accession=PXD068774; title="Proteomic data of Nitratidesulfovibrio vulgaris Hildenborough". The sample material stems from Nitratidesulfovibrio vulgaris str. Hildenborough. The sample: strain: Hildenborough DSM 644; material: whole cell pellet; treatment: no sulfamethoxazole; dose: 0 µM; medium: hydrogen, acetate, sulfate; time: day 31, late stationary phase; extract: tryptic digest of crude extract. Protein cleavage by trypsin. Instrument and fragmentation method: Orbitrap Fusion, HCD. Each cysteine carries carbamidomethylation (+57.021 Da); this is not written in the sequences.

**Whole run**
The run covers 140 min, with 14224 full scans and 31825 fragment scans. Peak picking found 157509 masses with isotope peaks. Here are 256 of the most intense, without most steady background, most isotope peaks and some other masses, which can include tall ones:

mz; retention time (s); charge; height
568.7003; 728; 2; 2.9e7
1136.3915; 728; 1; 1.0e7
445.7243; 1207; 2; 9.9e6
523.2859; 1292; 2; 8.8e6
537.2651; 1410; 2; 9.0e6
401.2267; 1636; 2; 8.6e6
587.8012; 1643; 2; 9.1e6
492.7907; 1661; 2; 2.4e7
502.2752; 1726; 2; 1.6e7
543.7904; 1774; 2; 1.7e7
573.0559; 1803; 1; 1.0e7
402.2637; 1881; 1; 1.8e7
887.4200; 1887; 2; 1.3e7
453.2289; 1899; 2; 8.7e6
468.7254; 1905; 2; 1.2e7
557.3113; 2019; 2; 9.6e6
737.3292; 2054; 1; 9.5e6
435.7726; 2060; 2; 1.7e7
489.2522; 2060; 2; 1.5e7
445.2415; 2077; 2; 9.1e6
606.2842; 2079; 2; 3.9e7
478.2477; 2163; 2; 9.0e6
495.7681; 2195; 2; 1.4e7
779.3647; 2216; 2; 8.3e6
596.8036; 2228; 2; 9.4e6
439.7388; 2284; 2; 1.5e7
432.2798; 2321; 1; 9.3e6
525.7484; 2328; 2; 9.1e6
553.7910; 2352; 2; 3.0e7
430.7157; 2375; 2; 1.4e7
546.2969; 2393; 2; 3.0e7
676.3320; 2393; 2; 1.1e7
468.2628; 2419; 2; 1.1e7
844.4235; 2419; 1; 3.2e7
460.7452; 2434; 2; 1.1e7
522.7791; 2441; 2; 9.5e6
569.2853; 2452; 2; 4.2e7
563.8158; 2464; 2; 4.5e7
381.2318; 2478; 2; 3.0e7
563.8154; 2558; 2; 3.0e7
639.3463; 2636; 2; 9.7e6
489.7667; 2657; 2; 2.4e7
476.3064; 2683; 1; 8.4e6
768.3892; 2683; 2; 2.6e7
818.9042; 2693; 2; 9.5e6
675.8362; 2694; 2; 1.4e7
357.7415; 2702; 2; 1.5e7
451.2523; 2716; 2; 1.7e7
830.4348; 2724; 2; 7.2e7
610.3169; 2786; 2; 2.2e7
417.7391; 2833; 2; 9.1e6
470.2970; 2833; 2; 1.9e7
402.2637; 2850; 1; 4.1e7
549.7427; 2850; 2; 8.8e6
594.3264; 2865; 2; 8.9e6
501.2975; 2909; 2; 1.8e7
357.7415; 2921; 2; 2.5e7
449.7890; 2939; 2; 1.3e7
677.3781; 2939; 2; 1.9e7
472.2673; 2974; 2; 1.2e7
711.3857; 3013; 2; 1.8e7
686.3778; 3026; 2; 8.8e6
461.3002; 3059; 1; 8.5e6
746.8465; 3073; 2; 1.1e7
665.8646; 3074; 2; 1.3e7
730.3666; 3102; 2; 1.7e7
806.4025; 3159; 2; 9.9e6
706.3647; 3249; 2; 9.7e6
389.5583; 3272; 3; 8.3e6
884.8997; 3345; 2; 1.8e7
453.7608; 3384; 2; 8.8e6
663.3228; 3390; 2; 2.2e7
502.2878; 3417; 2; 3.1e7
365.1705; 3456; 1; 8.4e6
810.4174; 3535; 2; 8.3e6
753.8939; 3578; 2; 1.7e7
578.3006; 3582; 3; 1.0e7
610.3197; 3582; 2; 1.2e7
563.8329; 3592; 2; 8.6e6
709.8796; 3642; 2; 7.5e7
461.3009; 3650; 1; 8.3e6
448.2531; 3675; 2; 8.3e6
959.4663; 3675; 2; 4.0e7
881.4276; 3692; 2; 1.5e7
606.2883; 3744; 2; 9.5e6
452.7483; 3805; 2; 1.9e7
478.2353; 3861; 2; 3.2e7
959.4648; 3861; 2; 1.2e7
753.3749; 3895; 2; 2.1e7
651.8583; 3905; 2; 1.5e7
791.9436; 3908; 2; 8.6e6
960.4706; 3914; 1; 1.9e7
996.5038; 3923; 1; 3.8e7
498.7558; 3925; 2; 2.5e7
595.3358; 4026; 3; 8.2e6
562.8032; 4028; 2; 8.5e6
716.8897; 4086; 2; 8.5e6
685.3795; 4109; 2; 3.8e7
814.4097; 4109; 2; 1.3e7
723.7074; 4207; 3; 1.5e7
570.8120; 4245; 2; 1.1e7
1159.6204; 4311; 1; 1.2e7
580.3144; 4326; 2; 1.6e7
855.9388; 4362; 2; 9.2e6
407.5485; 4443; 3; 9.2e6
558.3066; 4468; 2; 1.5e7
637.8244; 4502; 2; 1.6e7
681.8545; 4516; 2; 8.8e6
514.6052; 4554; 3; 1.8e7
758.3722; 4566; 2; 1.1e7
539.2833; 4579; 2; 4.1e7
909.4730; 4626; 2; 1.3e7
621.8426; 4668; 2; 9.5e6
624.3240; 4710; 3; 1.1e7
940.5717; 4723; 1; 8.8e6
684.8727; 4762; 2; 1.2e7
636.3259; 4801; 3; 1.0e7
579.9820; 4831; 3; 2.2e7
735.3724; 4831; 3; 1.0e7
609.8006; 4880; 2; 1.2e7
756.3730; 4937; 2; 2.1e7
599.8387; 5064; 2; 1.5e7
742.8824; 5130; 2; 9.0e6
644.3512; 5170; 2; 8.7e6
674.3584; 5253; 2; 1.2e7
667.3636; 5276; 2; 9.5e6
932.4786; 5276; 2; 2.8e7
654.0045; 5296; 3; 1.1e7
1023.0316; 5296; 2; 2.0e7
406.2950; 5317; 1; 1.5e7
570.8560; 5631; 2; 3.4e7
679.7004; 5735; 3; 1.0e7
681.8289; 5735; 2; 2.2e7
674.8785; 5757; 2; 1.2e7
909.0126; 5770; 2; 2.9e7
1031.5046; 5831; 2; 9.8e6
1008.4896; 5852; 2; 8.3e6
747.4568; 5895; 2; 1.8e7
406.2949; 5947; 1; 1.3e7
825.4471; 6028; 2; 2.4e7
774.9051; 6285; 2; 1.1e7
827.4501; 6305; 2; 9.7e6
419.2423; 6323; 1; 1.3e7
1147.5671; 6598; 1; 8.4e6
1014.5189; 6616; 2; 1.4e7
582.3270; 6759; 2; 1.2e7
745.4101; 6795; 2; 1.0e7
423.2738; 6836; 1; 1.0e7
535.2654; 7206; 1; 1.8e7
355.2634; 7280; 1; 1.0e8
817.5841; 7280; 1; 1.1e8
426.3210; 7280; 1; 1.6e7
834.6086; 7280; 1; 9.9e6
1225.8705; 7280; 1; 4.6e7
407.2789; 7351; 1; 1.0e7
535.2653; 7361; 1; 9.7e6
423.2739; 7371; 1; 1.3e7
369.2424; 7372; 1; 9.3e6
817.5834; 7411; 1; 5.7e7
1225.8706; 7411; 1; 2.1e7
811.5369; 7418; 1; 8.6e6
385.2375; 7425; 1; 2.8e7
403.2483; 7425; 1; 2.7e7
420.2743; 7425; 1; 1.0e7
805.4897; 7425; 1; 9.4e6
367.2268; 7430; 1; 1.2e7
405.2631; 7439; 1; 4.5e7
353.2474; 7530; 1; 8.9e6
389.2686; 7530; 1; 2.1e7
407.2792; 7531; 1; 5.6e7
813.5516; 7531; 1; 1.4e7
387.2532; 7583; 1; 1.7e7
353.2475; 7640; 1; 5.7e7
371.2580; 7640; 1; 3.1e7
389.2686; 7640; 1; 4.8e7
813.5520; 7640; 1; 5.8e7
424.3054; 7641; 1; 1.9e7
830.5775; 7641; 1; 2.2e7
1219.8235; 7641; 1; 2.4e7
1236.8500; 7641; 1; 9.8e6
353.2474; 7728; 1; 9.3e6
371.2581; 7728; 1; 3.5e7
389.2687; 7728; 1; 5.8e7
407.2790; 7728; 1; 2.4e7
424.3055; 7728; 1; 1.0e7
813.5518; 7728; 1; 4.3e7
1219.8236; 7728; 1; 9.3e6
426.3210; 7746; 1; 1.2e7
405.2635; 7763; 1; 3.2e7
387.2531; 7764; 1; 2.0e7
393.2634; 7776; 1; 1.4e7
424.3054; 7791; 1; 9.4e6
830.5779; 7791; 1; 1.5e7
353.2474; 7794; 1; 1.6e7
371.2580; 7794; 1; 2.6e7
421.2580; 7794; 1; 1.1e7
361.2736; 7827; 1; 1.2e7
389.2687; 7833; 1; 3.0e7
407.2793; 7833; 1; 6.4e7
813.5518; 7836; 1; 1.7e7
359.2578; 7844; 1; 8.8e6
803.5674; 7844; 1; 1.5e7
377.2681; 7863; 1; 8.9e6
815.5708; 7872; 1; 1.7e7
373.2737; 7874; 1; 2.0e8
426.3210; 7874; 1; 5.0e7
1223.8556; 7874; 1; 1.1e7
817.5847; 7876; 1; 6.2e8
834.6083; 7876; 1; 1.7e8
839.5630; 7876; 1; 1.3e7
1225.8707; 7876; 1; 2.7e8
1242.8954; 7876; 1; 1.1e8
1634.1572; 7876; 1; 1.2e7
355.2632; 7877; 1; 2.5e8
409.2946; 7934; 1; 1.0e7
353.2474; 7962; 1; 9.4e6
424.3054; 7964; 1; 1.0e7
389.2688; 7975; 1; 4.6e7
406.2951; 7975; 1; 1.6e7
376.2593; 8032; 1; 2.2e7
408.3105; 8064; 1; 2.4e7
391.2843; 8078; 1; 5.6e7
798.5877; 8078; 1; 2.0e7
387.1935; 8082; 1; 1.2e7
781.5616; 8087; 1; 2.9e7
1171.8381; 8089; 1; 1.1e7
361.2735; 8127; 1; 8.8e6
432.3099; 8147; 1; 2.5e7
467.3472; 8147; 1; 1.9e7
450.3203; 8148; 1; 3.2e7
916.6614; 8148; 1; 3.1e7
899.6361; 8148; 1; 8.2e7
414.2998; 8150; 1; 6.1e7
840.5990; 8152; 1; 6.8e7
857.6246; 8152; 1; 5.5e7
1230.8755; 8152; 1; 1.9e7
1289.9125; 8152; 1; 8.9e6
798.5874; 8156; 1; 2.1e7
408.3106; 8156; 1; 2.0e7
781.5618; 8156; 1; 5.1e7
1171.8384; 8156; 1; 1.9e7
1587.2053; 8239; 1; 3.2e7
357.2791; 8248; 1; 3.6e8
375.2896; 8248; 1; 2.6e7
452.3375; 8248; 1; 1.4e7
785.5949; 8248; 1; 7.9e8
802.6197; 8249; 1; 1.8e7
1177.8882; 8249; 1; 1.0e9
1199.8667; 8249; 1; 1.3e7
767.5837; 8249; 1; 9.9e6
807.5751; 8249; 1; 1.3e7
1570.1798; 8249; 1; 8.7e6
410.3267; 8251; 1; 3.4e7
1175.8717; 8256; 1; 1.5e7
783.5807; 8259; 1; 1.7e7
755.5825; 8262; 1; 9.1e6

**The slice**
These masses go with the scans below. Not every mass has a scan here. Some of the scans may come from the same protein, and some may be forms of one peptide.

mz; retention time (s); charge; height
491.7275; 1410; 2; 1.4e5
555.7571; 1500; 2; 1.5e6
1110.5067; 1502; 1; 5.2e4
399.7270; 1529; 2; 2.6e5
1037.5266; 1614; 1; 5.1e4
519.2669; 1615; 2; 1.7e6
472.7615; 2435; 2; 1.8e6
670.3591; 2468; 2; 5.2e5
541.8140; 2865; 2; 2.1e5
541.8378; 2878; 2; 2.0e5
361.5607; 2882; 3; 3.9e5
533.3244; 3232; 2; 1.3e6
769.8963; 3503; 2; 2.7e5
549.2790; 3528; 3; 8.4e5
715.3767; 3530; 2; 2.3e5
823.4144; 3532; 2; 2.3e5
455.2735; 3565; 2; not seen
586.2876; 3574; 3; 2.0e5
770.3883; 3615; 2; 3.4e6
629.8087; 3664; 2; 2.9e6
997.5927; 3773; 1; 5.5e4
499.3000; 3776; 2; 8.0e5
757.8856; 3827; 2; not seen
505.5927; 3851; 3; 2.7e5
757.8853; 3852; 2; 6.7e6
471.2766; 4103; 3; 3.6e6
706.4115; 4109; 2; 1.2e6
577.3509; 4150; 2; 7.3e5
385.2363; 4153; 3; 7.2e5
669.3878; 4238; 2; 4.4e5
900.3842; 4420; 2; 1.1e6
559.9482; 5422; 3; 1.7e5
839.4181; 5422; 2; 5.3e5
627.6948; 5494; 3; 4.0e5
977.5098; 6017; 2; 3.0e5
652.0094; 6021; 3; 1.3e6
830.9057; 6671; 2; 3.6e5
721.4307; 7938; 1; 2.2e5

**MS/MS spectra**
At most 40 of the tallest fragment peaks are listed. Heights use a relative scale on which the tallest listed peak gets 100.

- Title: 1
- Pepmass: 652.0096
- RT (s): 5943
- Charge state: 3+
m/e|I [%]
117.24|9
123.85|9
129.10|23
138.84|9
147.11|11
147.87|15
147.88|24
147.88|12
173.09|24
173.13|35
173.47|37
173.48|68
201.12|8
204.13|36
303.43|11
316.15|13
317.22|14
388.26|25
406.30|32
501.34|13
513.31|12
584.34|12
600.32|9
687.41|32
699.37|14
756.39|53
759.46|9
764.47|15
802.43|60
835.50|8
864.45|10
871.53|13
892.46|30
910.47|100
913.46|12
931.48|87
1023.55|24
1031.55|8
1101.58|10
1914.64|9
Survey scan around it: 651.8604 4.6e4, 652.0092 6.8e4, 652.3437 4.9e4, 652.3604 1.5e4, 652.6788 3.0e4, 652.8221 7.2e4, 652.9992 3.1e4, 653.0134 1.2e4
Top candidate: KGDVLADGPGIEDGELALGK (99%)
Protein: DNA-directed RNA polymerase subunit beta (rpoB, Q727C7)
Peaks accounted for: {"b10": 910.47, "y9": 931.48, "y8": 802.43, "b8": 756.39, "y2": 204.13, "y7": 687.41, "b10-H2O": 892.46, "y4": 388.26, "b11": 1023.55, "y1-H2O": 129.10, "y3": 317.22, "b7": 699.37, "y5": 501.34, "b5": 513.31, "y19^2+": 913.46, "b6": 584.34, "y1": 147.11, "y11": 1101.58}

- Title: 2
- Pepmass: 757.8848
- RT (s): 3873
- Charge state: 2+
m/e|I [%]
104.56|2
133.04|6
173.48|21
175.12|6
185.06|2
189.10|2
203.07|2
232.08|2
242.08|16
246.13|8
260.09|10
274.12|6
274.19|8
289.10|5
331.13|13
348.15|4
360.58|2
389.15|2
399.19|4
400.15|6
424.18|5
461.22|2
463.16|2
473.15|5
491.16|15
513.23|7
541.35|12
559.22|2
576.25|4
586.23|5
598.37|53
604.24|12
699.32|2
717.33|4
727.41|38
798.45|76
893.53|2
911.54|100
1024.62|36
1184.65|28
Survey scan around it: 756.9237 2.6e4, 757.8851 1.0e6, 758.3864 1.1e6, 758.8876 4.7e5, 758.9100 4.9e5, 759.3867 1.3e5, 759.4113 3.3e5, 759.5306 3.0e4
Top candidate: DSGACILAEGPGIVR (99%)
Protein: DNA-directed RNA polymerase subunit beta (rpoB, Q727C7)
Peaks accounted for: {"y9": 911.54, "y8": 798.45, "y6": 598.37, "y7": 727.41, "y10": 1024.62, "y11": 1184.65, "b3-H2O": 242.08, "b5": 491.16, "b4": 331.13, "b6": 604.24, "y5": 541.35, "b3": 260.09, "y2": 274.19, "internal-CI-CO": 246.13, "y1": 175.12, "internal-CI": 274.12, "imm(C(cam))": 133.04, "b5-H2O": 473.15, "b6-H2O": 586.23, "internal-GAC": 289.10, "b7": 717.33, "a6": 576.25, "y9-H2O": 893.53, "b2": 203.07, "b7-H2O": 699.32, "a5": 463.16, "b2-H2O": 185.06, "internal-AC": 232.08}

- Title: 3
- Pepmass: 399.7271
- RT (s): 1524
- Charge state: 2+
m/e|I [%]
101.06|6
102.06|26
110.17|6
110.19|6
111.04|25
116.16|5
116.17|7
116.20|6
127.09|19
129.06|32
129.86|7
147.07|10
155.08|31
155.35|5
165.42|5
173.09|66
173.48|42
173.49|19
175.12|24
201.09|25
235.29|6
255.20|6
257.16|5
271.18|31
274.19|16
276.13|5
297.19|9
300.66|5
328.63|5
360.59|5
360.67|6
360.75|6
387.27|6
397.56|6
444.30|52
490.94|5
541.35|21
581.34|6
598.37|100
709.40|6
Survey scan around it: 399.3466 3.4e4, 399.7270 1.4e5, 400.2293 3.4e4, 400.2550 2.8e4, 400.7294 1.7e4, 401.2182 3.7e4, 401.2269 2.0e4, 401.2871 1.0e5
Relative to scan 2, the neutral mass is about 716.32 Da lighter. Shared peaks include scan 2's y1, y2, y5 and y6.
Top candidate: AEGPGIVR (99%)
Protein: DNA-directed RNA polymerase subunit beta (rpoB, Q727C7)
Peaks accounted for: {"y6": 598.37, "a2": 173.09, "y4": 444.30, "internal-GP": 155.08, "y5^2+": 271.18, "imm(E)": 102.06, "b2": 201.09, "y1": 175.12, "y5": 541.35, "internal-GP-CO": 127.09, "y2": 274.19, "y7-H2O": 709.40, "y6-NH3": 581.34, "y3": 387.27, "y2-NH3": 257.16}

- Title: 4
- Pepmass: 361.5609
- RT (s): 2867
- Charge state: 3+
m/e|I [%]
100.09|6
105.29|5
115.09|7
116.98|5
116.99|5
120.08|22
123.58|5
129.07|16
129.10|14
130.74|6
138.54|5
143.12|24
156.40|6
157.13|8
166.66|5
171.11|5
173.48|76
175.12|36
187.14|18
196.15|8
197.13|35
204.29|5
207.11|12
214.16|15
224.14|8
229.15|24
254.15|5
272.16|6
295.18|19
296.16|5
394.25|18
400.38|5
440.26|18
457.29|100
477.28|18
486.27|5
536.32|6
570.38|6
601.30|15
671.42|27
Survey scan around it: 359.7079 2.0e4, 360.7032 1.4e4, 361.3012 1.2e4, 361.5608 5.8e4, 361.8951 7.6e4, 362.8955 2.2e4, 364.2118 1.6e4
Top candidate: QIAVTLPGKR (90%)
Protein: DNA-directed RNA polymerase subunit beta (rpoB, Q727C7)
Peaks accounted for: {"y4": 457.29, "y1": 175.12, "y6": 671.42, "internal-AV-CO": 143.12, "y4^2+": 229.15, "b3-H2O": 295.18, "y4-NH3": 440.26, "b4-H2O": 394.25, "a2": 214.16, "b2-H2O": 224.14, "y5": 570.38, "internal-AVT": 272.16, "internal-AV": 171.11, "internal-AVT-H2O": 254.15, "b3-NH3": 296.16}

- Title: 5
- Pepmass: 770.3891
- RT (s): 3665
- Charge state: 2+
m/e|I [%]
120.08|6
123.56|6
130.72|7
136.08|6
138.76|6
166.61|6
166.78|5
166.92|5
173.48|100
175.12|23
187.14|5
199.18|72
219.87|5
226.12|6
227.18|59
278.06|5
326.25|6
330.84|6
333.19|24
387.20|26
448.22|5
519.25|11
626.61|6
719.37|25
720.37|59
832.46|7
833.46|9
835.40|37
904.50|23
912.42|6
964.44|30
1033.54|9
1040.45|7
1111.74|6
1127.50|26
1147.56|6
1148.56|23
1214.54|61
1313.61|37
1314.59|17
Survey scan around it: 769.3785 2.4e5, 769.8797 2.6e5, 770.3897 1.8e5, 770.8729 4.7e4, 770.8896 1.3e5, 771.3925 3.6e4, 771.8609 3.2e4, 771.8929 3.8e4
Top candidate: IIVSYEN[Deamidated]GLYPDR (99%)
Protein: DNA-directed RNA polymerase subunit beta (rpoB, Q727C7)
Peaks accounted for: {"a2": 199.18, "y10": 1214.54, "y6": 720.37, "b2": 227.18, "y11": 1313.61, "y7": 835.40, "y8": 964.44, "y9": 1127.50, "y3": 387.20, "y1": 175.12, "imm(Y)": 136.08, "b3": 326.25}

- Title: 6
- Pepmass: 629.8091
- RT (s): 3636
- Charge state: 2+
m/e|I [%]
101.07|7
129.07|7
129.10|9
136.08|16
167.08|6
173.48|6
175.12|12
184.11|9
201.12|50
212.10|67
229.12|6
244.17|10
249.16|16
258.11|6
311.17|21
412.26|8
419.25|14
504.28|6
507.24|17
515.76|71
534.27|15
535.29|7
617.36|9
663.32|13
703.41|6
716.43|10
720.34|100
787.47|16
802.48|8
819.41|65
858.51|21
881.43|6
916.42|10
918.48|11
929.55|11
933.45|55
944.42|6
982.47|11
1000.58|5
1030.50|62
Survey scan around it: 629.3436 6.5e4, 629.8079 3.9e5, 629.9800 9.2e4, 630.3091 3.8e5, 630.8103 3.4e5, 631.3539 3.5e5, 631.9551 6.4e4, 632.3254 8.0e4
Top candidate: DIPNVGEDMLR (99%)
Protein: DNA-directed RNA polymerase subunit beta (rpoB, Q727C7)
Peaks accounted for: {"y6": 720.34, "y9^2+": 515.76, "internal-PN": 212.10, "y7": 819.41, "y9": 1030.50, "y8": 933.45, "a2": 201.12, "internal-PNV": 311.17, "y9-NH3^2+": 507.24, "y4": 534.27, "y3": 419.25, "y5": 663.32, "y1": 175.12, "y8-NH3": 916.42, "internal-PN-CO": 184.11, "b2": 229.12}
Another precursor seems to contribute: GAEAAAAVLETVR [z=2] - b2 129.07, b3 258.11, y4 504.28, y5 617.36, y6 716.43, y7 787.47, y8 858.51, y9 929.55, y10 1000.58

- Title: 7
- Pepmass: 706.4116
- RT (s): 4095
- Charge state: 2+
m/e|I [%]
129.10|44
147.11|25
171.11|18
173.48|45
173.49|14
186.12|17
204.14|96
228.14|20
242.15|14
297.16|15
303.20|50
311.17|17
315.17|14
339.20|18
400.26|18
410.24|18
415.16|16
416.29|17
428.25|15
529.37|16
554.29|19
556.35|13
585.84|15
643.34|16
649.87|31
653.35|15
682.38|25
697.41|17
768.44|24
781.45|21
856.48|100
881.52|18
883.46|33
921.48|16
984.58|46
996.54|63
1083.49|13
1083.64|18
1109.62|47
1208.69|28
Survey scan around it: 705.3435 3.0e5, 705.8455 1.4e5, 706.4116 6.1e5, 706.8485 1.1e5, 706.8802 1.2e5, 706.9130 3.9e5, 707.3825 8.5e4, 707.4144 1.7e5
Top candidate: IGASVKPDDILVGK (99%)
Protein: DNA-directed RNA polymerase subunit beta (rpoB, Q727C7)
Peaks accounted for: {"y8": 856.48, "y2": 204.14, "b10": 996.54, "y3": 303.20, "b11": 1109.62, "y9": 984.58, "y1-H2O": 129.10, "b9": 883.46, "y13^2+": 649.87, "b12": 1208.69, "y1": 147.11, "internal-PDDIL": 554.29, "y10": 1083.64, "b2": 171.11, "a5": 400.26, "b5-H2O": 410.24, "y2-H2O": 186.12, "b4-H2O": 311.17, "p-H2O^2+": 697.41, "y4": 416.29, "y5": 529.37, "y11^2+": 585.84, "internal-PDDILV": 653.35, "b5": 428.25, "b3": 242.15, "internal-GASV": 315.17, "b6": 556.35}

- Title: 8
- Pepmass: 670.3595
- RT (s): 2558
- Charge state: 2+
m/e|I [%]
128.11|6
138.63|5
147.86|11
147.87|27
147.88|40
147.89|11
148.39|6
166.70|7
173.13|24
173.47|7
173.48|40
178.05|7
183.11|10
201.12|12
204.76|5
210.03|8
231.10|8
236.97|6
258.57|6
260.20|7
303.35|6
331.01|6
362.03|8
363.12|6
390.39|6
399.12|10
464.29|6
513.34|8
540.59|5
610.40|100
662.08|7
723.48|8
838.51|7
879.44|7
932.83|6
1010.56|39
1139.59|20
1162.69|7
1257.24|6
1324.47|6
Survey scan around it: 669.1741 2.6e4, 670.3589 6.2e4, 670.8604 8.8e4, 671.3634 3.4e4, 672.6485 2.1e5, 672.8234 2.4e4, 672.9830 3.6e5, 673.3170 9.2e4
Top candidate: VTEGDDLPPGVIK (99%)
Protein: DNA-directed RNA polymerase subunit beta (rpoB, Q727C7)
Peaks accounted for: {"y6": 610.40, "y10": 1010.56, "a2": 173.13, "y11": 1139.59, "b2": 201.12, "b2-H2O": 183.11, "internal-TE": 231.10, "y5": 513.34, "y7": 723.48, "y2": 260.20, "y8": 838.51, "internal-PPGVI": 464.29}

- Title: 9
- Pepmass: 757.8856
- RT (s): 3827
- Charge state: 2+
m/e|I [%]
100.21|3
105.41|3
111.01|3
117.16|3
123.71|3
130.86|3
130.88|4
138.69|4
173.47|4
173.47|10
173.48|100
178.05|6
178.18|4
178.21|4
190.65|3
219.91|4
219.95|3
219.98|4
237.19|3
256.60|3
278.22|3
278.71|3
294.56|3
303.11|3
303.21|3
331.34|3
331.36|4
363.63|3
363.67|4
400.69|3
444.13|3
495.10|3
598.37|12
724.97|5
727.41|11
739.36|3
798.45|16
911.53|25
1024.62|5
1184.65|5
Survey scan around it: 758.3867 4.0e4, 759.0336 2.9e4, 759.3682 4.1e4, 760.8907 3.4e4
Same precursor as scan 2. Shared peaks include that scan's y6, y7, y8, y9, y10 and y11.
Top candidate: DSGACILAEGPGIVR (90%)
Protein: DNA-directed RNA polymerase subunit beta (rpoB, Q727C7)
Peaks accounted for: {"y9": 911.53, "y8": 798.45, "y6": 598.37, "y7": 727.41, "y11": 1184.65, "y10": 1024.62}

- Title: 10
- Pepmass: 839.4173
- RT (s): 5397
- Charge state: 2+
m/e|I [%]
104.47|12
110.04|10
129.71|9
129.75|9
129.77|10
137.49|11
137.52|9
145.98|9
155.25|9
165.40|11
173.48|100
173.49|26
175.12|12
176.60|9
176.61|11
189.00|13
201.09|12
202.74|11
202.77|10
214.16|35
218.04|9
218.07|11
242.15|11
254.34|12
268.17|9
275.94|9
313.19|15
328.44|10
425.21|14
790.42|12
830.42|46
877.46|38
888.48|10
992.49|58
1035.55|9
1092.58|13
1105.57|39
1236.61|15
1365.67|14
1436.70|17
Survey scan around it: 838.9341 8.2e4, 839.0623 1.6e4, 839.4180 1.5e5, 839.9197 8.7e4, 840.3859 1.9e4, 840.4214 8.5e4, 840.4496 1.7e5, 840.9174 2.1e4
Top candidate: QLAEMLDSGAAMATLR (99%)
Protein: DNA-directed RNA polymerase subunit beta (rpoB, Q727C7)
Peaks accounted for: {"y10": 992.49, "p-H2O^2+": 830.42, "y11": 1105.57, "y9": 877.46, "a2": 214.16, "y14": 1436.70, "b3": 313.19, "y12": 1236.61, "b4-NH3": 425.21, "internal-AE": 201.09, "y1": 175.12, "y8": 790.42, "b2": 242.15}

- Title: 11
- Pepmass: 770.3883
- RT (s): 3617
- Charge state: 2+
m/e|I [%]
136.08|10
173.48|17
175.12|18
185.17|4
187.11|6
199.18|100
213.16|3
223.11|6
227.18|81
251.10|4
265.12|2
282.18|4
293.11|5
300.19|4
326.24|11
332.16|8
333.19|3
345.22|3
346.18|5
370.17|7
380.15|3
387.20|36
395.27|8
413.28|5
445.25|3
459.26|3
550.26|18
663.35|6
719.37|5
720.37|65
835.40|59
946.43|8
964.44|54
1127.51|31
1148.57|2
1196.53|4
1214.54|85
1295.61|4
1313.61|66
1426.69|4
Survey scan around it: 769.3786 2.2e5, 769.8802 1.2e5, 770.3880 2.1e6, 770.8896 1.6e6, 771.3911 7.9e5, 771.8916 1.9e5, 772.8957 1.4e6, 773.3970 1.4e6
The same precursor as scan 5. Recurring here: scan 5's y1, y3, y6, y7, y8, y9, y10 and y11.
Top candidate: IIVSYEN[Deamidated]GLYPDR (99%)
Protein: DNA-directed RNA polymerase subunit beta (rpoB, Q727C7)
Peaks accounted for: {"a2": 199.18, "y10": 1214.54, "b2": 227.18, "y11": 1313.61, "y6": 720.37, "y7": 835.40, "y8": 964.44, "y3": 387.20, "y9": 1127.51, "y1": 175.12, "y4": 550.26, "b3": 326.24, "imm(Y)": 136.08, "b4-H2O": 395.27, "y8-H2O": 946.43, "y3-NH3": 370.17, "y5": 663.35, "internal-VS": 187.11, "internal-SY-CO": 223.11, "b4": 413.28, "internal-YE": 293.11, "internal-IVS-H2O": 282.18, "y12": 1426.69, "internal-IVS": 300.19, "y10-H2O": 1196.53, "internal-IV-CO": 185.17, "internal-SY": 251.10, "internal-IV": 213.16, "internal-SYE": 380.15, "internal-YE-CO": 265.12}

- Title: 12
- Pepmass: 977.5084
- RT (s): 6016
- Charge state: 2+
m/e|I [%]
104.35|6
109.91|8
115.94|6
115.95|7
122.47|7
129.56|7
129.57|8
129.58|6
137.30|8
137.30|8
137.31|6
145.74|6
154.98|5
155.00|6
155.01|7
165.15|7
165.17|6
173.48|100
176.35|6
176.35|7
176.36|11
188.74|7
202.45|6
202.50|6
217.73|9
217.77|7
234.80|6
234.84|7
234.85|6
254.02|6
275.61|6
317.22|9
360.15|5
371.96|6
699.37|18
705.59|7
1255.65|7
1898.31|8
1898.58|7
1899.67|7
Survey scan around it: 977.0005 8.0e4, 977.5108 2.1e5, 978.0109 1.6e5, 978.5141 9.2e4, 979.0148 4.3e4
Top candidate: KGDVLADGPGIEDGELALGK (60%)
Protein: DNA-directed RNA polymerase subunit beta (rpoB, Q727C7), if the peptide is right
Peaks accounted for: {"b7": 699.37, "y3": 317.22, "y13": 1255.65}

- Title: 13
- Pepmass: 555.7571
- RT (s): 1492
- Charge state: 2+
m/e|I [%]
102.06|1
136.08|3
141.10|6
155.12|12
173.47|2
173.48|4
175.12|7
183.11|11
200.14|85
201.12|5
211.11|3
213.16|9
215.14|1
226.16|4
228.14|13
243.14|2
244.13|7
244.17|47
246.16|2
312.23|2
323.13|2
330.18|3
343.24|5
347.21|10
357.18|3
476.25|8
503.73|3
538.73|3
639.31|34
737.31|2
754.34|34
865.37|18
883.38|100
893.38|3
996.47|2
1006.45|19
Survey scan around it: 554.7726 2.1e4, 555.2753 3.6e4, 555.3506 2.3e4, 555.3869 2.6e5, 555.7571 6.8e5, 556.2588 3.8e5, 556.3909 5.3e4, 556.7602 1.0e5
Top candidate: NIEDYETAR (99%)
Protein: DNA-directed RNA polymerase subunit beta (rpoB, Q727C7)
Peaks accounted for: {"y7": 883.38, "a2": 200.14, "y6": 754.34, "y5": 639.31, "b2": 228.14, "y3": 347.21, "y4": 476.25, "y1": 175.12, "imm(Y)": 136.08, "b3": 357.18, "b2-NH3": 211.11, "y3-NH3": 330.18, "y2": 246.16, "internal-IE": 243.14, "y8": 996.47, "y6-NH3": 737.31, "imm(E)": 102.06, "internal-IE-CO": 215.14}

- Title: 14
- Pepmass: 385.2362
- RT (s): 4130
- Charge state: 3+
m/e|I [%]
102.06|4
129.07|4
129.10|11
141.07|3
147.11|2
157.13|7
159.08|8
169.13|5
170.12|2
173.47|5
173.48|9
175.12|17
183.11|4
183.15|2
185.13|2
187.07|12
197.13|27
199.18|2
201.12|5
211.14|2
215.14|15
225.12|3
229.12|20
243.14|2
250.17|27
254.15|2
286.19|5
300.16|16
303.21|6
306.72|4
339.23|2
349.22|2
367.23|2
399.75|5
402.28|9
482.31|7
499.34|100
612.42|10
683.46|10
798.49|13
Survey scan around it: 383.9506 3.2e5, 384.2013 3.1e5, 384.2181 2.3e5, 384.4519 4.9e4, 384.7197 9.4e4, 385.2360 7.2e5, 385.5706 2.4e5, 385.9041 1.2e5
Top candidate: ELLDALPVKR (99%)
Protein: DNA-directed RNA polymerase subunit beta (rpoB, Q727C7)
Peaks accounted for: {"y4": 499.34, "internal-PV": 197.13, "y4^2+": 250.17, "internal-LD": 229.12, "y1": 175.12, "internal-LDA": 300.16, "a2": 215.14, "y7": 798.49, "internal-DA": 187.07, "y6": 683.46, "y5": 612.42, "y3": 402.28, "internal-DA-CO": 159.08, "internal-AL-CO": 157.13, "y4-NH3": 482.31, "y2": 303.21, "internal-LD-CO": 201.12, "y7^2+": 399.75, "y2-NH3": 286.19, "internal-PV-CO": 169.13, "y5^2+": 306.72, "a1": 102.06, "b2-H2O": 225.12, "internal-LP": 211.14, "b2": 243.14, "internal-LP-CO": 183.15, "internal-AL": 185.13}

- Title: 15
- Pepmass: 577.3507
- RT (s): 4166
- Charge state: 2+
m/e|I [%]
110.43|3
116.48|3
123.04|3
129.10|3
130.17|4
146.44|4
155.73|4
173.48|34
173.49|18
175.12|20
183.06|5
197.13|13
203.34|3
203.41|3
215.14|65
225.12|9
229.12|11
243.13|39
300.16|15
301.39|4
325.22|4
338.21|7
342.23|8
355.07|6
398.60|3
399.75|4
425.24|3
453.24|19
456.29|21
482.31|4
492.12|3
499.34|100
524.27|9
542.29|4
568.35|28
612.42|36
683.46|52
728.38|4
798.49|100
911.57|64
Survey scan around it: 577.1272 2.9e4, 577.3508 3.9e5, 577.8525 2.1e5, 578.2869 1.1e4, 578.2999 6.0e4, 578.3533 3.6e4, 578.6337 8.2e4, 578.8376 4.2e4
The same neutral mass as scan 14, in a different charge state. The peaks in common include scan 14's b2, y1, y4, y5, y6, y7 and y7^2+.
Top candidate: ELLDALPVKR (99%)
Protein: DNA-directed RNA polymerase subunit beta (rpoB, Q727C7)
Peaks accounted for: {"y4": 499.34, "y7": 798.49, "a2": 215.14, "y8": 911.57, "y6": 683.46, "b2": 243.13, "y5": 612.42, "p-H2O^2+": 568.35, "y8^2+": 456.29, "y1": 175.12, "b4-H2O": 453.24, "internal-LDA": 300.16, "internal-PV": 197.13, "internal-LD": 229.12, "b2-H2O": 225.12, "b5-H2O": 524.27, "y6^2+": 342.23, "b3-H2O": 338.21, "b5": 542.29, "internal-PVK": 325.22, "y4-NH3": 482.31, "y7^2+": 399.75}

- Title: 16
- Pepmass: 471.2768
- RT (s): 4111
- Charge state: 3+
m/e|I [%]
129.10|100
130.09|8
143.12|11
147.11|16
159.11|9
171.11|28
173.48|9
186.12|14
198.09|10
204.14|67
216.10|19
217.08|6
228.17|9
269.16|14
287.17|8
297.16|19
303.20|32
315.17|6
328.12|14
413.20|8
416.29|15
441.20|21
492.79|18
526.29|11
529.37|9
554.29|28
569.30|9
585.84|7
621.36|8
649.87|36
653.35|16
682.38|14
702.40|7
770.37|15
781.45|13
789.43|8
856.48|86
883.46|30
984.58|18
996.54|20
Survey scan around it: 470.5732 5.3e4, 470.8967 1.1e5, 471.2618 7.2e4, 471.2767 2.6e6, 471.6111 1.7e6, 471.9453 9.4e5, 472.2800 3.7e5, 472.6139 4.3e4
The same neutral mass as scan 7, in a different charge state and at about the same time. The peaks in common include scan 7's y2, y3, y4, y5, y8, y9, y11^2+ and y13^2+.
Top candidate: IGASVKPDDILVGK (99%)
Protein: DNA-directed RNA polymerase subunit beta (rpoB, Q727C7)
Peaks accounted for: {"y1-H2O": 129.10, "y8": 856.48, "y2": 204.14, "y13^2+": 649.87, "y3": 303.20, "b9": 883.46, "b2": 171.11, "internal-PDDIL": 554.29, "internal-PDDI": 441.20, "b10": 996.54, "internal-GAS": 216.10, "y9": 984.58, "y9^2+": 492.79, "y1": 147.11, "internal-PDDILV": 653.35, "y4": 416.29, "y2-H2O": 186.12, "internal-PDD": 328.12, "a2": 143.12, "internal-GAS-H2O": 198.09, "y5": 529.37, "internal-VK": 228.17, "y1-NH3": 130.09, "y12^2+": 621.36, "y11^2+": 585.84, "internal-GASV": 315.17}

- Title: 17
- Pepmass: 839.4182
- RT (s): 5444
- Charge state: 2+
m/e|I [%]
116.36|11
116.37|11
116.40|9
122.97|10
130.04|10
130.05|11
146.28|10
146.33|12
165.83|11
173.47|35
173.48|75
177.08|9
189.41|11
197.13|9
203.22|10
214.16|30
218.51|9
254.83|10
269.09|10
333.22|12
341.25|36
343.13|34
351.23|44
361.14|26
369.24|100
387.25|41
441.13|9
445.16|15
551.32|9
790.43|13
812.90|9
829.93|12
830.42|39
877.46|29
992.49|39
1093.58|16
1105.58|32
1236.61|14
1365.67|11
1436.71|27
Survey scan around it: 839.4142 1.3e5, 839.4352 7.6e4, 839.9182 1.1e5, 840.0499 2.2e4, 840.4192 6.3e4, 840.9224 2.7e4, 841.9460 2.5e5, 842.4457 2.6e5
Same precursor as scan 10. Recurring here: that scan's y8, y9, y10, y11, y12 and y14.
Top candidate: QLAEMLDSGAAMATLR (90%)
Protein: DNA-directed RNA polymerase subunit beta (rpoB, Q727C7)
Peaks accounted for: {"y10": 992.49, "p-H2O^2+": 830.42, "y11": 1105.58, "a2": 214.16, "y9": 877.46, "y14": 1436.71, "y12": 1236.61, "y8": 790.43, "y13": 1365.67}

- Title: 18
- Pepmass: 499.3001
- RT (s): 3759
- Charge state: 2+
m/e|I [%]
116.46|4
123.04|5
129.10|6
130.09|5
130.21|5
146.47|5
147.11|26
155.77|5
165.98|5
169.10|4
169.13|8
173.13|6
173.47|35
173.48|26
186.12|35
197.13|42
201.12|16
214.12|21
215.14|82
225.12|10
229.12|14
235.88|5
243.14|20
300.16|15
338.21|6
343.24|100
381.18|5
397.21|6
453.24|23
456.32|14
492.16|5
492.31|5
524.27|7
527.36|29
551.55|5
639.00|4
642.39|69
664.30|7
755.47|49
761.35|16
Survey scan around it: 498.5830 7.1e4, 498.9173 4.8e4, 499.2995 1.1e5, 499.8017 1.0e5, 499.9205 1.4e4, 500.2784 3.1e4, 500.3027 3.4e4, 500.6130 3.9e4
Relative to scan 14, the neutral mass is about 156.10 Da lighter. Shared peaks include that scan's b2. Shifted by that mass: that scan's y2 to 147.11 (y1 here), y4 to 343.24 (y3 here), y5 to 456.32 (y4 here), y6 to 527.36 (y5 here), y7 to 642.39 (y6 here).
Top candidate: ELLDALPVK (99%)
Protein: DNA-directed RNA polymerase subunit beta (rpoB, Q727C7)
Peaks accounted for: {"y3": 343.24, "a2": 215.14, "y6": 642.39, "y7": 755.47, "internal-PV": 197.13, "y5": 527.36, "y1": 147.11, "b4-H2O": 453.24, "b2": 243.14, "internal-LD-CO": 201.12, "internal-LDA": 300.16, "y4": 456.32, "internal-LD": 229.12, "b2-H2O": 225.12, "internal-PV-CO": 169.13, "b5-H2O": 524.27, "y1-H2O": 129.10, "b3-H2O": 338.21, "internal-DALP": 397.21, "y1-NH3": 130.09}

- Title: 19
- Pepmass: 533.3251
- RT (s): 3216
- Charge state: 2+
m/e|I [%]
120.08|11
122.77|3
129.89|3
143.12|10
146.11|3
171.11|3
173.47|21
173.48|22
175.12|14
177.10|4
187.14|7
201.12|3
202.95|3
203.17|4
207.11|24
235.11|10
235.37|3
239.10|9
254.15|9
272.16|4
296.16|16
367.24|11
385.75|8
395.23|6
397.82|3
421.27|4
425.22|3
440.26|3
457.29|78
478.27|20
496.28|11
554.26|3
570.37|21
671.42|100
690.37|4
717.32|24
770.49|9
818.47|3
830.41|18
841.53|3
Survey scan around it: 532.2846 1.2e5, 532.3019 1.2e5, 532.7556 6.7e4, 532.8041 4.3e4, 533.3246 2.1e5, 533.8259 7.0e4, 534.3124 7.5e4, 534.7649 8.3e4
Compared with scan 4, the neutral mass is about 17.03 Da lighter. Recurring here: scan 4's y1, y4, y5 and y6.
Top candidate: [Gln->pyro-Glu]-QIAVTLPGKR (99%)
Protein: DNA-directed RNA polymerase subunit beta (rpoB, Q727C7)
Peaks accounted for: {"y6": 671.42, "y4": 457.29, "b2-H2O": 207.11, "y5": 570.37, "b5-H2O": 478.27, "b3": 296.16, "y1": 175.12, "a4": 367.24, "b5": 496.28, "internal-AV-CO": 143.12, "internal-AVT-H2O": 254.15, "y7": 770.49, "y7^2+": 385.75, "b4": 395.23, "internal-AVT": 272.16, "y8^2+": 421.27, "y4-NH3": 440.26, "internal-VT": 201.12, "internal-AV": 171.11, "y8": 841.53}

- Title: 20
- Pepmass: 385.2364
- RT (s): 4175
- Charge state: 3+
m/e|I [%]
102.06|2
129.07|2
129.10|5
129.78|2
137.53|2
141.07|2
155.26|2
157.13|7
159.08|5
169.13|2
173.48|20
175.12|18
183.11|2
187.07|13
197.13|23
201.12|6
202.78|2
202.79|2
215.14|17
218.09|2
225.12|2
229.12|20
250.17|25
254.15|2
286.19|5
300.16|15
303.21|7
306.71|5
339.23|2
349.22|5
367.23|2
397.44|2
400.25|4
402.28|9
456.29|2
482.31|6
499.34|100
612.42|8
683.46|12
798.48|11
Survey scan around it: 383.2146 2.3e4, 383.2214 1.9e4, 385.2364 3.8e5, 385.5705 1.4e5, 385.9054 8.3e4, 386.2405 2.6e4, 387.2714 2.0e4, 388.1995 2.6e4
Same neutral mass as scan 15, at another charge and at about the same time. Shared peaks include that scan's y1, y4, y5, y6, y7 and y8^2+.
Top candidate: ELLDALPVKR (99%)
Protein: DNA-directed RNA polymerase subunit beta (rpoB, Q727C7)
Peaks accounted for: {"y4": 499.34, "y4^2+": 250.17, "internal-PV": 197.13, "internal-LD": 229.12, "y1": 175.12, "a2": 215.14, "internal-LDA": 300.16, "internal-DA": 187.07, "y6": 683.46, "y7": 798.48, "y3": 402.28, "y5": 612.42, "y2": 303.21, "y4-NH3": 482.31, "internal-LD-CO": 201.12, "internal-DA-CO": 159.08, "y2-NH3": 286.19, "y5^2+": 306.71, "b2-H2O": 225.12, "internal-PV-CO": 169.13, "a1": 102.06, "y8^2+": 456.29}

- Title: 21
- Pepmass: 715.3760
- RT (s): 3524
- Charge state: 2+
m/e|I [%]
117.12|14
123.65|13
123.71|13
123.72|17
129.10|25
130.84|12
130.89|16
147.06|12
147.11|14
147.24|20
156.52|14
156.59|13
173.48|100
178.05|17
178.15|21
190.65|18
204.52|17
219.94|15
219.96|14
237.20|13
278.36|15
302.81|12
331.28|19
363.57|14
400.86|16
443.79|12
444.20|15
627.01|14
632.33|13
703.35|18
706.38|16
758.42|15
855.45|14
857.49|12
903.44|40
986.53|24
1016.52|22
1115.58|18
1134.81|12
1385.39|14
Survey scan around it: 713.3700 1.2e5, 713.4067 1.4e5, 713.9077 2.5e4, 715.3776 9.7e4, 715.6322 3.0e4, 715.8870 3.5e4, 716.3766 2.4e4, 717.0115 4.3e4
Top candidate: KGEVLAEAGAPMTR (90%)
Protein: DNA-directed RNA polymerase subunit beta (rpoB, Q727C7)
Peaks accounted for: {"y9": 903.44, "y10": 1016.52, "y7": 703.35, "y11": 1115.58, "p-H2O^2+": 706.38, "b9": 855.45, "y6": 632.33}

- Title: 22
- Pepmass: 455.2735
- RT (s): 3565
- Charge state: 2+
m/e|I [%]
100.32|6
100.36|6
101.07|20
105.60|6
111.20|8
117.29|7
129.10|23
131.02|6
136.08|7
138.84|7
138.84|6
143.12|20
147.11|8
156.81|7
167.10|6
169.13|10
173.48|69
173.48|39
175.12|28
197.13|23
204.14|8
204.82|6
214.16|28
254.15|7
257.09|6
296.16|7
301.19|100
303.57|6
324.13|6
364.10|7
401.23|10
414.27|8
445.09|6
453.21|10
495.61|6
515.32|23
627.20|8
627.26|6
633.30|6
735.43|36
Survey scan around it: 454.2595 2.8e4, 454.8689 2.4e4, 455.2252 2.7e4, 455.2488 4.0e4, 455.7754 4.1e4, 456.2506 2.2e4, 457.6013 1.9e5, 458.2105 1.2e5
Against scan 19, this peptide measures about 156.10 Da lighter. The peaks in common include scan 19's b3. Shifted by that mass: that scan's y4 to 301.19 (y3 here), y5 to 414.27 (y4 here), y6 to 515.32 (y5 here).
Top candidate: [Gln->pyro-Glu]-QIAVTLPGK (99%)
Protein: DNA-directed RNA polymerase subunit beta (rpoB, Q727C7)
Peaks accounted for: {"y3": 301.19, "y5": 515.32, "a2": 197.13, "y1-H2O": 129.10, "imm(Q)": 101.07, "y4": 414.27, "y2": 204.14, "y1": 147.11, "b3": 296.16}

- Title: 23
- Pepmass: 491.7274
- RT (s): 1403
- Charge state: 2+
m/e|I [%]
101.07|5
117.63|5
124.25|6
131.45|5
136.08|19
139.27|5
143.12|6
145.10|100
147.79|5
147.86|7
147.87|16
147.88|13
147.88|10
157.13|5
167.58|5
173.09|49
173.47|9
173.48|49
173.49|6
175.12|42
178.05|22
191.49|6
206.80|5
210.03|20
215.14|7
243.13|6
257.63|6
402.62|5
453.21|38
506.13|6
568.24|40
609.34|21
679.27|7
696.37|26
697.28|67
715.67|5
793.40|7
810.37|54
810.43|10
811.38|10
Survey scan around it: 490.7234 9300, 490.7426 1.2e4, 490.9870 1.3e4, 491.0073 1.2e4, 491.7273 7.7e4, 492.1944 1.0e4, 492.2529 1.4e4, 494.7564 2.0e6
Top candidate: TALEDYDR (99%)
Protein: DNA-directed RNA polymerase subunit beta (rpoB, Q727C7)
Peaks accounted for: {"a2": 145.10, "y5": 697.28, "y6": 810.37, "b2": 173.09, "y1": 175.12, "y4": 568.24, "y3": 453.21, "imm(Y)": 136.08, "y5-H2O": 679.27, "internal-LE-CO": 215.14, "internal-LE": 243.13}

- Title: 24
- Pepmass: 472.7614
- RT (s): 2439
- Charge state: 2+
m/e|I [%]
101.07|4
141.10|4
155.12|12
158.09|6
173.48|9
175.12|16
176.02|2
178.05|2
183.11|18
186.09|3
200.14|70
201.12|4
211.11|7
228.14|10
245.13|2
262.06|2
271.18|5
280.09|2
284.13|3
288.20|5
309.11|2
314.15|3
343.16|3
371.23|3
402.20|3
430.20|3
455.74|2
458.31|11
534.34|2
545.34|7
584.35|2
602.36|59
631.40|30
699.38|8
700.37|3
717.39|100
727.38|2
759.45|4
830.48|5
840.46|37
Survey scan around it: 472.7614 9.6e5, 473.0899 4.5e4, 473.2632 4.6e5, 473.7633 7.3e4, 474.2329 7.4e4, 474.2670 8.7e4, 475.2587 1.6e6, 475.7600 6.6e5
Top candidate: NLDGSGIIR (99%)
Protein: DNA-directed RNA polymerase subunit beta (rpoB, Q727C7)
Peaks accounted for: {"y7": 717.39, "a2": 200.14, "y6": 602.36, "y1": 175.12, "y4": 458.31, "b2": 228.14, "y7-H2O": 699.38, "b2-NH3": 211.11, "y5": 545.34, "y1-NH3": 158.09, "y2-NH3": 271.18, "y2": 288.20, "y8": 830.48, "y7-NH3": 700.37, "b3": 343.16, "y6-H2O": 584.35}

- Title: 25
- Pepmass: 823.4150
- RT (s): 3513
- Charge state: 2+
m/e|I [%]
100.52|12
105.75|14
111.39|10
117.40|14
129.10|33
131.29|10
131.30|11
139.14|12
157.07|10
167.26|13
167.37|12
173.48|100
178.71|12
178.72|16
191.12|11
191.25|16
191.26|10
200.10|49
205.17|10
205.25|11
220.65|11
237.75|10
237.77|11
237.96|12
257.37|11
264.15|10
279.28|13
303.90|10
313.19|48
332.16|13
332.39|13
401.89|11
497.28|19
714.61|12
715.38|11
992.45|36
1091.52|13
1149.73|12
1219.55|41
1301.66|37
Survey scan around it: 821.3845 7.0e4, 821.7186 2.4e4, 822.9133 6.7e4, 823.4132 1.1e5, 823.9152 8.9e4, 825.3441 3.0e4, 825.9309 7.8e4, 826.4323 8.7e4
Top candidate: SEKPIVGTGMEGDVAR (90%)
Protein: DNA-directed RNA polymerase subunit beta (rpoB, Q727C7)
Peaks accounted for: {"y13": 1301.66, "y10": 992.45, "y11": 1091.52, "y14^2+": 715.38}

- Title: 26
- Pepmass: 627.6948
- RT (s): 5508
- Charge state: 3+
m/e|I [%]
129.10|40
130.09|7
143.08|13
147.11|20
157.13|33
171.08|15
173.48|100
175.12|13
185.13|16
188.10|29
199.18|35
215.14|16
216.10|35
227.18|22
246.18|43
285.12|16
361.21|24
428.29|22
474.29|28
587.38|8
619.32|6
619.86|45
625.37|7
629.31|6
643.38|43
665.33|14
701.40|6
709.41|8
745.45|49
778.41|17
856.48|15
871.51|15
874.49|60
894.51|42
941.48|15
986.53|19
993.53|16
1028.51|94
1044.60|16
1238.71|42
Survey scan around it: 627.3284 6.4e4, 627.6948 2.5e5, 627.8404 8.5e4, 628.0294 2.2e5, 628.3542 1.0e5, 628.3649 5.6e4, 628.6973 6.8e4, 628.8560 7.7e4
Top candidate: NTSLKVPPGIEGTIIDVK (99%)
Protein: DNA-directed RNA polymerase subunit beta (rpoB, Q727C7)
Peaks accounted for: {"y8": 874.49, "y7": 745.45, "y12^2+": 619.86, "b6": 643.38, "y2": 246.18, "y12": 1238.71, "b9": 894.51, "y1-H2O": 129.10, "internal-II-CO": 199.18, "b2": 216.10, "a2": 188.10, "y4": 474.29, "y3": 361.21, "internal-SLKV": 428.29, "internal-II": 227.18, "y1": 147.11, "y10": 1044.60, "b3-H2O": 285.12, "internal-TI": 215.14, "y8-H2O": 856.48, "y5": 587.38, "y1-NH3": 130.09, "b6-H2O": 625.37}

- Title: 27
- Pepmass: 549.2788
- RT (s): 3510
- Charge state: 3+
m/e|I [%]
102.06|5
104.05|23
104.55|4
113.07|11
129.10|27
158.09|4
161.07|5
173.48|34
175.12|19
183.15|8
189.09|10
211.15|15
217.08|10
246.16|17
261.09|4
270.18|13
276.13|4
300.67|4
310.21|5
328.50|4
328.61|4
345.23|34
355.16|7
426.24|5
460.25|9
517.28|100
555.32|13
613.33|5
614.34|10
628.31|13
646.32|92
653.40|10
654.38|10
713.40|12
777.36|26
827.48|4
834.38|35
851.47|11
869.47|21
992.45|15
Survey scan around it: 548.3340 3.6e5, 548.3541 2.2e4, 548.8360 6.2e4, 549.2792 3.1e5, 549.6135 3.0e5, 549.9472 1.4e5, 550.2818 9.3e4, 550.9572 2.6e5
Top candidate: SEKPIVGTGMEGDVAR (99%)
Protein: DNA-directed RNA polymerase subunit beta (rpoB, Q727C7)
Peaks accounted for: {"y5": 517.28, "y6": 646.32, "y8": 834.38, "y3": 345.23, "y7": 777.36, "imm(M)": 104.05, "b9": 869.47, "y1": 175.12, "y2": 246.16, "internal-PI": 211.15, "y10": 992.45, "internal-IVG": 270.18, "y6-H2O": 628.31, "b5": 555.32, "b9-H2O": 851.47, "b6": 654.38, "b2": 217.08, "a2": 189.09, "y4": 460.25, "internal-PI-CO": 183.15, "imm(E)": 102.06, "b9-H2O^2+": 426.24, "internal-PIV": 310.21, "y1-NH3": 158.09, "internal-ME": 261.09}

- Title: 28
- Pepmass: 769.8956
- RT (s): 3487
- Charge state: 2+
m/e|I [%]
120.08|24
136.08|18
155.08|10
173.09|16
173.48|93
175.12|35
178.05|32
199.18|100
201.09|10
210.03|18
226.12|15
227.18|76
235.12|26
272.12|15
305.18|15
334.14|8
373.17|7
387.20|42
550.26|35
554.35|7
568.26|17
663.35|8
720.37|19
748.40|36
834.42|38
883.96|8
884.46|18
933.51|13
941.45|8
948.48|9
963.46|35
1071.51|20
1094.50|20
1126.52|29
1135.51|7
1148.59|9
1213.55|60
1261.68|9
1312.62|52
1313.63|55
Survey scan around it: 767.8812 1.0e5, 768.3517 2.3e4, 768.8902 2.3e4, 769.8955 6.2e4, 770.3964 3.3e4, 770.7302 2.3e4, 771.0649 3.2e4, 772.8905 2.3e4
Compared with scan 11, this peptide measures about 0.99 Da lighter. Shared peaks include that scan's b2, y1, y3, y4, y5 and y6. Shifted by that mass: that scan's y7 to 834.42, y8 to 963.46, y9 to 1126.52, y10 to 1213.55, y11 to 1312.62.
Top candidate: IIVSYENGLYPDR (99%)
Protein: DNA-directed RNA polymerase subunit beta (rpoB, Q727C7)
Peaks accounted for: {"a2": 199.18, "b2": 227.18, "y10": 1213.55, "y11 isotope": 1313.63, "y11": 1312.62, "y3": 387.20, "y7": 834.42, "y8": 963.46, "y1": 175.12, "y4": 550.26, "y9": 1126.52, "y6": 720.37, "imm(Y)": 136.08, "y5": 663.35}

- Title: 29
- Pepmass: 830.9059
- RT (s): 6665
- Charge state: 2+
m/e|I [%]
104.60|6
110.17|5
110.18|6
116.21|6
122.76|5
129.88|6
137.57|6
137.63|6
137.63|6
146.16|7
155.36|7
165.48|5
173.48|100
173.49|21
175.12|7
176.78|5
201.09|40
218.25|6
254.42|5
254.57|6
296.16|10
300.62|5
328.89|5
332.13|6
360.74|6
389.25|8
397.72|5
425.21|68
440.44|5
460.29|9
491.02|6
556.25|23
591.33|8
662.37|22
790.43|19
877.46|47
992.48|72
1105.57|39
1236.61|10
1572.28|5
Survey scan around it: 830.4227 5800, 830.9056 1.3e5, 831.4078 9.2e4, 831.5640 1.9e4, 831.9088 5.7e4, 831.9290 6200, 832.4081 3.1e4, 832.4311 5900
Compared with scan 10, this peptide measures about 17.02 Da lighter. The peaks in common include scan 10's y1, y8, y9, y10, y11 and y12. Shifted by that mass: scan 10's b3 to 296.16.
Top candidate: [Gln->pyro-Glu]-QLAEMLDSGAAMATLR (99%)
Protein: DNA-directed RNA polymerase subunit beta (rpoB, Q727C7)
Peaks accounted for: {"y10": 992.48, "b4": 425.21, "y9": 877.46, "internal-AE": 201.09, "y11": 1105.57, "b5": 556.25, "y6": 662.37, "y8": 790.43, "y12": 1236.61, "b3": 296.16, "y4": 460.29, "y3": 389.25, "y5": 591.33, "y1": 175.12, "internal-AEM": 332.13}

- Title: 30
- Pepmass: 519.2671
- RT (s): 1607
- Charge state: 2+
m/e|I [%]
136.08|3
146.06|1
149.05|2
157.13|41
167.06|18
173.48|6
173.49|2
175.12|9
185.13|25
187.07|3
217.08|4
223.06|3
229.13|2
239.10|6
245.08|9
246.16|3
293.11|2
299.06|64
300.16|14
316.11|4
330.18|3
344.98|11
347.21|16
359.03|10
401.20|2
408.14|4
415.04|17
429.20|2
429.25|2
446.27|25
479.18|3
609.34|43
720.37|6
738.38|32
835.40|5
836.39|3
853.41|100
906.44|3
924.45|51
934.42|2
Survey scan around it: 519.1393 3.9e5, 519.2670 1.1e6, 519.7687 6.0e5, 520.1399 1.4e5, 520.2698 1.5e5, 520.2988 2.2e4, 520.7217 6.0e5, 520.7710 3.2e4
Top candidate: LADEYVTAR (99%)
Protein: DNA-directed RNA polymerase subunit beta (rpoB, Q727C7)
Peaks accounted for: {"y7": 853.41, "y8": 924.45, "y5": 609.34, "a2": 157.13, "y6": 738.38, "y4": 446.27, "b2": 185.13, "y3": 347.21, "b3": 300.16, "internal-DE": 245.08, "y1": 175.12, "y6-H2O": 720.37, "y7-H2O": 835.40, "internal-DEY": 408.14, "internal-DE-CO": 217.08, "internal-ADE": 316.11, "y2": 246.16, "y8-H2O": 906.44, "y3-NH3": 330.18, "imm(Y)": 136.08, "internal-AD": 187.07, "internal-ADEY": 479.18, "y7-NH3": 836.39, "b4": 429.20, "y4-NH3": 429.25, "a4": 401.20, "internal-EY": 293.11, "y2-NH3": 229.13}

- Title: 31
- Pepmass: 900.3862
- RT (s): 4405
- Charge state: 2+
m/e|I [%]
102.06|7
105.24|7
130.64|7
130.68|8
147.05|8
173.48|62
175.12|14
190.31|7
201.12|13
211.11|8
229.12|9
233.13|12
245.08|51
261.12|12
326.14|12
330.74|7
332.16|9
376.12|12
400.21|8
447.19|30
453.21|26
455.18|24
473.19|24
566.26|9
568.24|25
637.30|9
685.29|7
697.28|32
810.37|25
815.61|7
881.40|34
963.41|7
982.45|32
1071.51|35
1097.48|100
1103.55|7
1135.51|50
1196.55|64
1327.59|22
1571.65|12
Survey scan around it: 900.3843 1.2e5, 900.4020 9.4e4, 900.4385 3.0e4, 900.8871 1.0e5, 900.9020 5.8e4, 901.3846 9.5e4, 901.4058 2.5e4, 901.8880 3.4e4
Compared with scan 23, the neutral mass is about 817.32 Da heavier. Shared peaks include that scan's y1, y3, y4, y5 and y6.
Top candidate: EVDEMVDTALEDYDR (99%)
Protein: DNA-directed RNA polymerase subunit beta (rpoB, Q727C7)
Peaks accounted for: {"y9": 1097.48, "y10": 1196.55, "internal-DE": 245.08, "y7": 881.40, "y8": 982.45, "y5": 697.28, "internal-MVDT": 447.19, "y3": 453.21, "y4": 568.24, "y6": 810.37, "b4": 473.19, "b4-H2O": 455.18, "y11": 1327.59, "y1": 175.12, "a2": 201.12, "b3-H2O": 326.14, "internal-DEM": 376.12, "y13": 1571.65, "b2": 229.12, "b2-H2O": 211.11, "a1": 102.06, "b6-H2O": 685.29}

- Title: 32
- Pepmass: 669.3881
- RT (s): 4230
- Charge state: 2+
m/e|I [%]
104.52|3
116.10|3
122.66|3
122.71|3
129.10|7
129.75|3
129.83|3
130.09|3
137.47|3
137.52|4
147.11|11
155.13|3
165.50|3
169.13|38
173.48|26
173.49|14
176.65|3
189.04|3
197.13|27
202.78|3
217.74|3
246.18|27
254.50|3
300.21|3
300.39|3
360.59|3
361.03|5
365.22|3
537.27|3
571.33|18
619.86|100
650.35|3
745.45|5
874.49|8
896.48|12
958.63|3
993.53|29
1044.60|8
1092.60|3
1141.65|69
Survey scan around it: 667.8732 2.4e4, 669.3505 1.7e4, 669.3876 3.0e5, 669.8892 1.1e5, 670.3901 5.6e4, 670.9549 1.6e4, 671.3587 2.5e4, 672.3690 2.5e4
Compared with scan 26, the neutral mass is about 543.30 Da lighter. Recurring here: scan 26's y1, y2, y7, y8, y10 and y12^2+.
Top candidate: VPPGIEGTIIDVK (99%)
Protein: DNA-directed RNA polymerase subunit beta (rpoB, Q727C7)
Peaks accounted for: {"y12^2+": 619.86, "y11": 1141.65, "a2": 169.13, "y2": 246.18, "b2": 197.13, "y11^2+": 571.33, "y1": 147.11, "y8": 874.49, "y10": 1044.60, "y1-H2O": 129.10, "y7": 745.45, "b11": 1092.60, "y1-NH3": 130.09, "internal-PPGI": 365.22, "b7": 650.35}

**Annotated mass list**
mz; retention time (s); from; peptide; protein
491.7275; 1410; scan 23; TALEDYDR; rpoB
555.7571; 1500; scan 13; NIEDYETAR; rpoB
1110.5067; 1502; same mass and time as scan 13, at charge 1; NIEDYETAR; rpoB
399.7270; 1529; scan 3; AEGPGIVR; rpoB
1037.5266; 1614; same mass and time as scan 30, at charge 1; LADEYVTAR; rpoB
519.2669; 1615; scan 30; LADEYVTAR; rpoB
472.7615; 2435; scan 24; NLDGSGIIR; rpoB
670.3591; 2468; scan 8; VTEGDDLPPGVIK; rpoB
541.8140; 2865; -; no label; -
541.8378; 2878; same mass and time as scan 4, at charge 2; QIAVTLPGKR; rpoB
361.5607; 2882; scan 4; QIAVTLPGKR; rpoB
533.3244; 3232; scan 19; [Gln->pyro-Glu]-QIAVTLPGKR; rpoB
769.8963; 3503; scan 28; IIVSYENGLYPDR; rpoB
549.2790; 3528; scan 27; SEKPIVGTGMEGDVAR; rpoB
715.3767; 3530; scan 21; KGEVLAEAGAPMTR; rpoB
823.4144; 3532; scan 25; SEKPIVGTGMEGDVAR; rpoB
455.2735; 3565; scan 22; [Gln->pyro-Glu]-QIAVTLPGK; rpoB
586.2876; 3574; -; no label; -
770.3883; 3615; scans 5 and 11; IIVSYEN[Deamidated]GLYPDR; rpoB
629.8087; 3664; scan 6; DIPNVGEDMLR; rpoB
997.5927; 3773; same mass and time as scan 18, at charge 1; ELLDALPVK; rpoB
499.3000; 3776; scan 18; ELLDALPVK; rpoB
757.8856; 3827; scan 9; DSGACILAEGPGIVR; rpoB
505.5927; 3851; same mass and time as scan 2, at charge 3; DSGACILAEGPGIVR; rpoB
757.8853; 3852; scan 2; DSGACILAEGPGIVR; rpoB
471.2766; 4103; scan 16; IGASVKPDDILVGK; rpoB
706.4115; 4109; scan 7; IGASVKPDDILVGK; rpoB
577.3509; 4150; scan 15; ELLDALPVKR; rpoB
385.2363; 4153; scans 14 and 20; ELLDALPVKR; rpoB
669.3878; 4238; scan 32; VPPGIEGTIIDVK; rpoB
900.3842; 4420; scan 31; EVDEMVDTALEDYDR; rpoB
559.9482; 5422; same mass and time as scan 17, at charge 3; QLAEMLDSGAAMATLR; rpoB
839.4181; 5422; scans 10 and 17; QLAEMLDSGAAMATLR; rpoB
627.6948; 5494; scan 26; NTSLKVPPGIEGTIIDVK; rpoB
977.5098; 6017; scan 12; KGDVLADGPGIEDGELALGK (uncertain); rpoB, if the peptide is right
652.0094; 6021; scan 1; KGDVLADGPGIEDGELALGK; rpoB
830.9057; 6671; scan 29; [Gln->pyro-Glu]-QLAEMLDSGAAMATLR; rpoB
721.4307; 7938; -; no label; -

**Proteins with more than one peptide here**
- Scans 1, 2, 3, 4, 5, 6, 7, 8, 9, 10, 11, 13, 14, 15, 16, 17, 18, 19, 20, 21, 22, 23, 24, 25, 26, 27, 28, 29, 30, 31 and 32: 21 peptides of DNA-directed RNA polymerase subunit beta (rpoB, Q727C7). These scans cover residues 629-637, 695-725, 732-744, 778-797, 852-885, 914-931, 946-954, 982-1015, 1024-1038, 1054-1066 and 1145-1160 of its 1372 residues. Scan 12 may belong here too.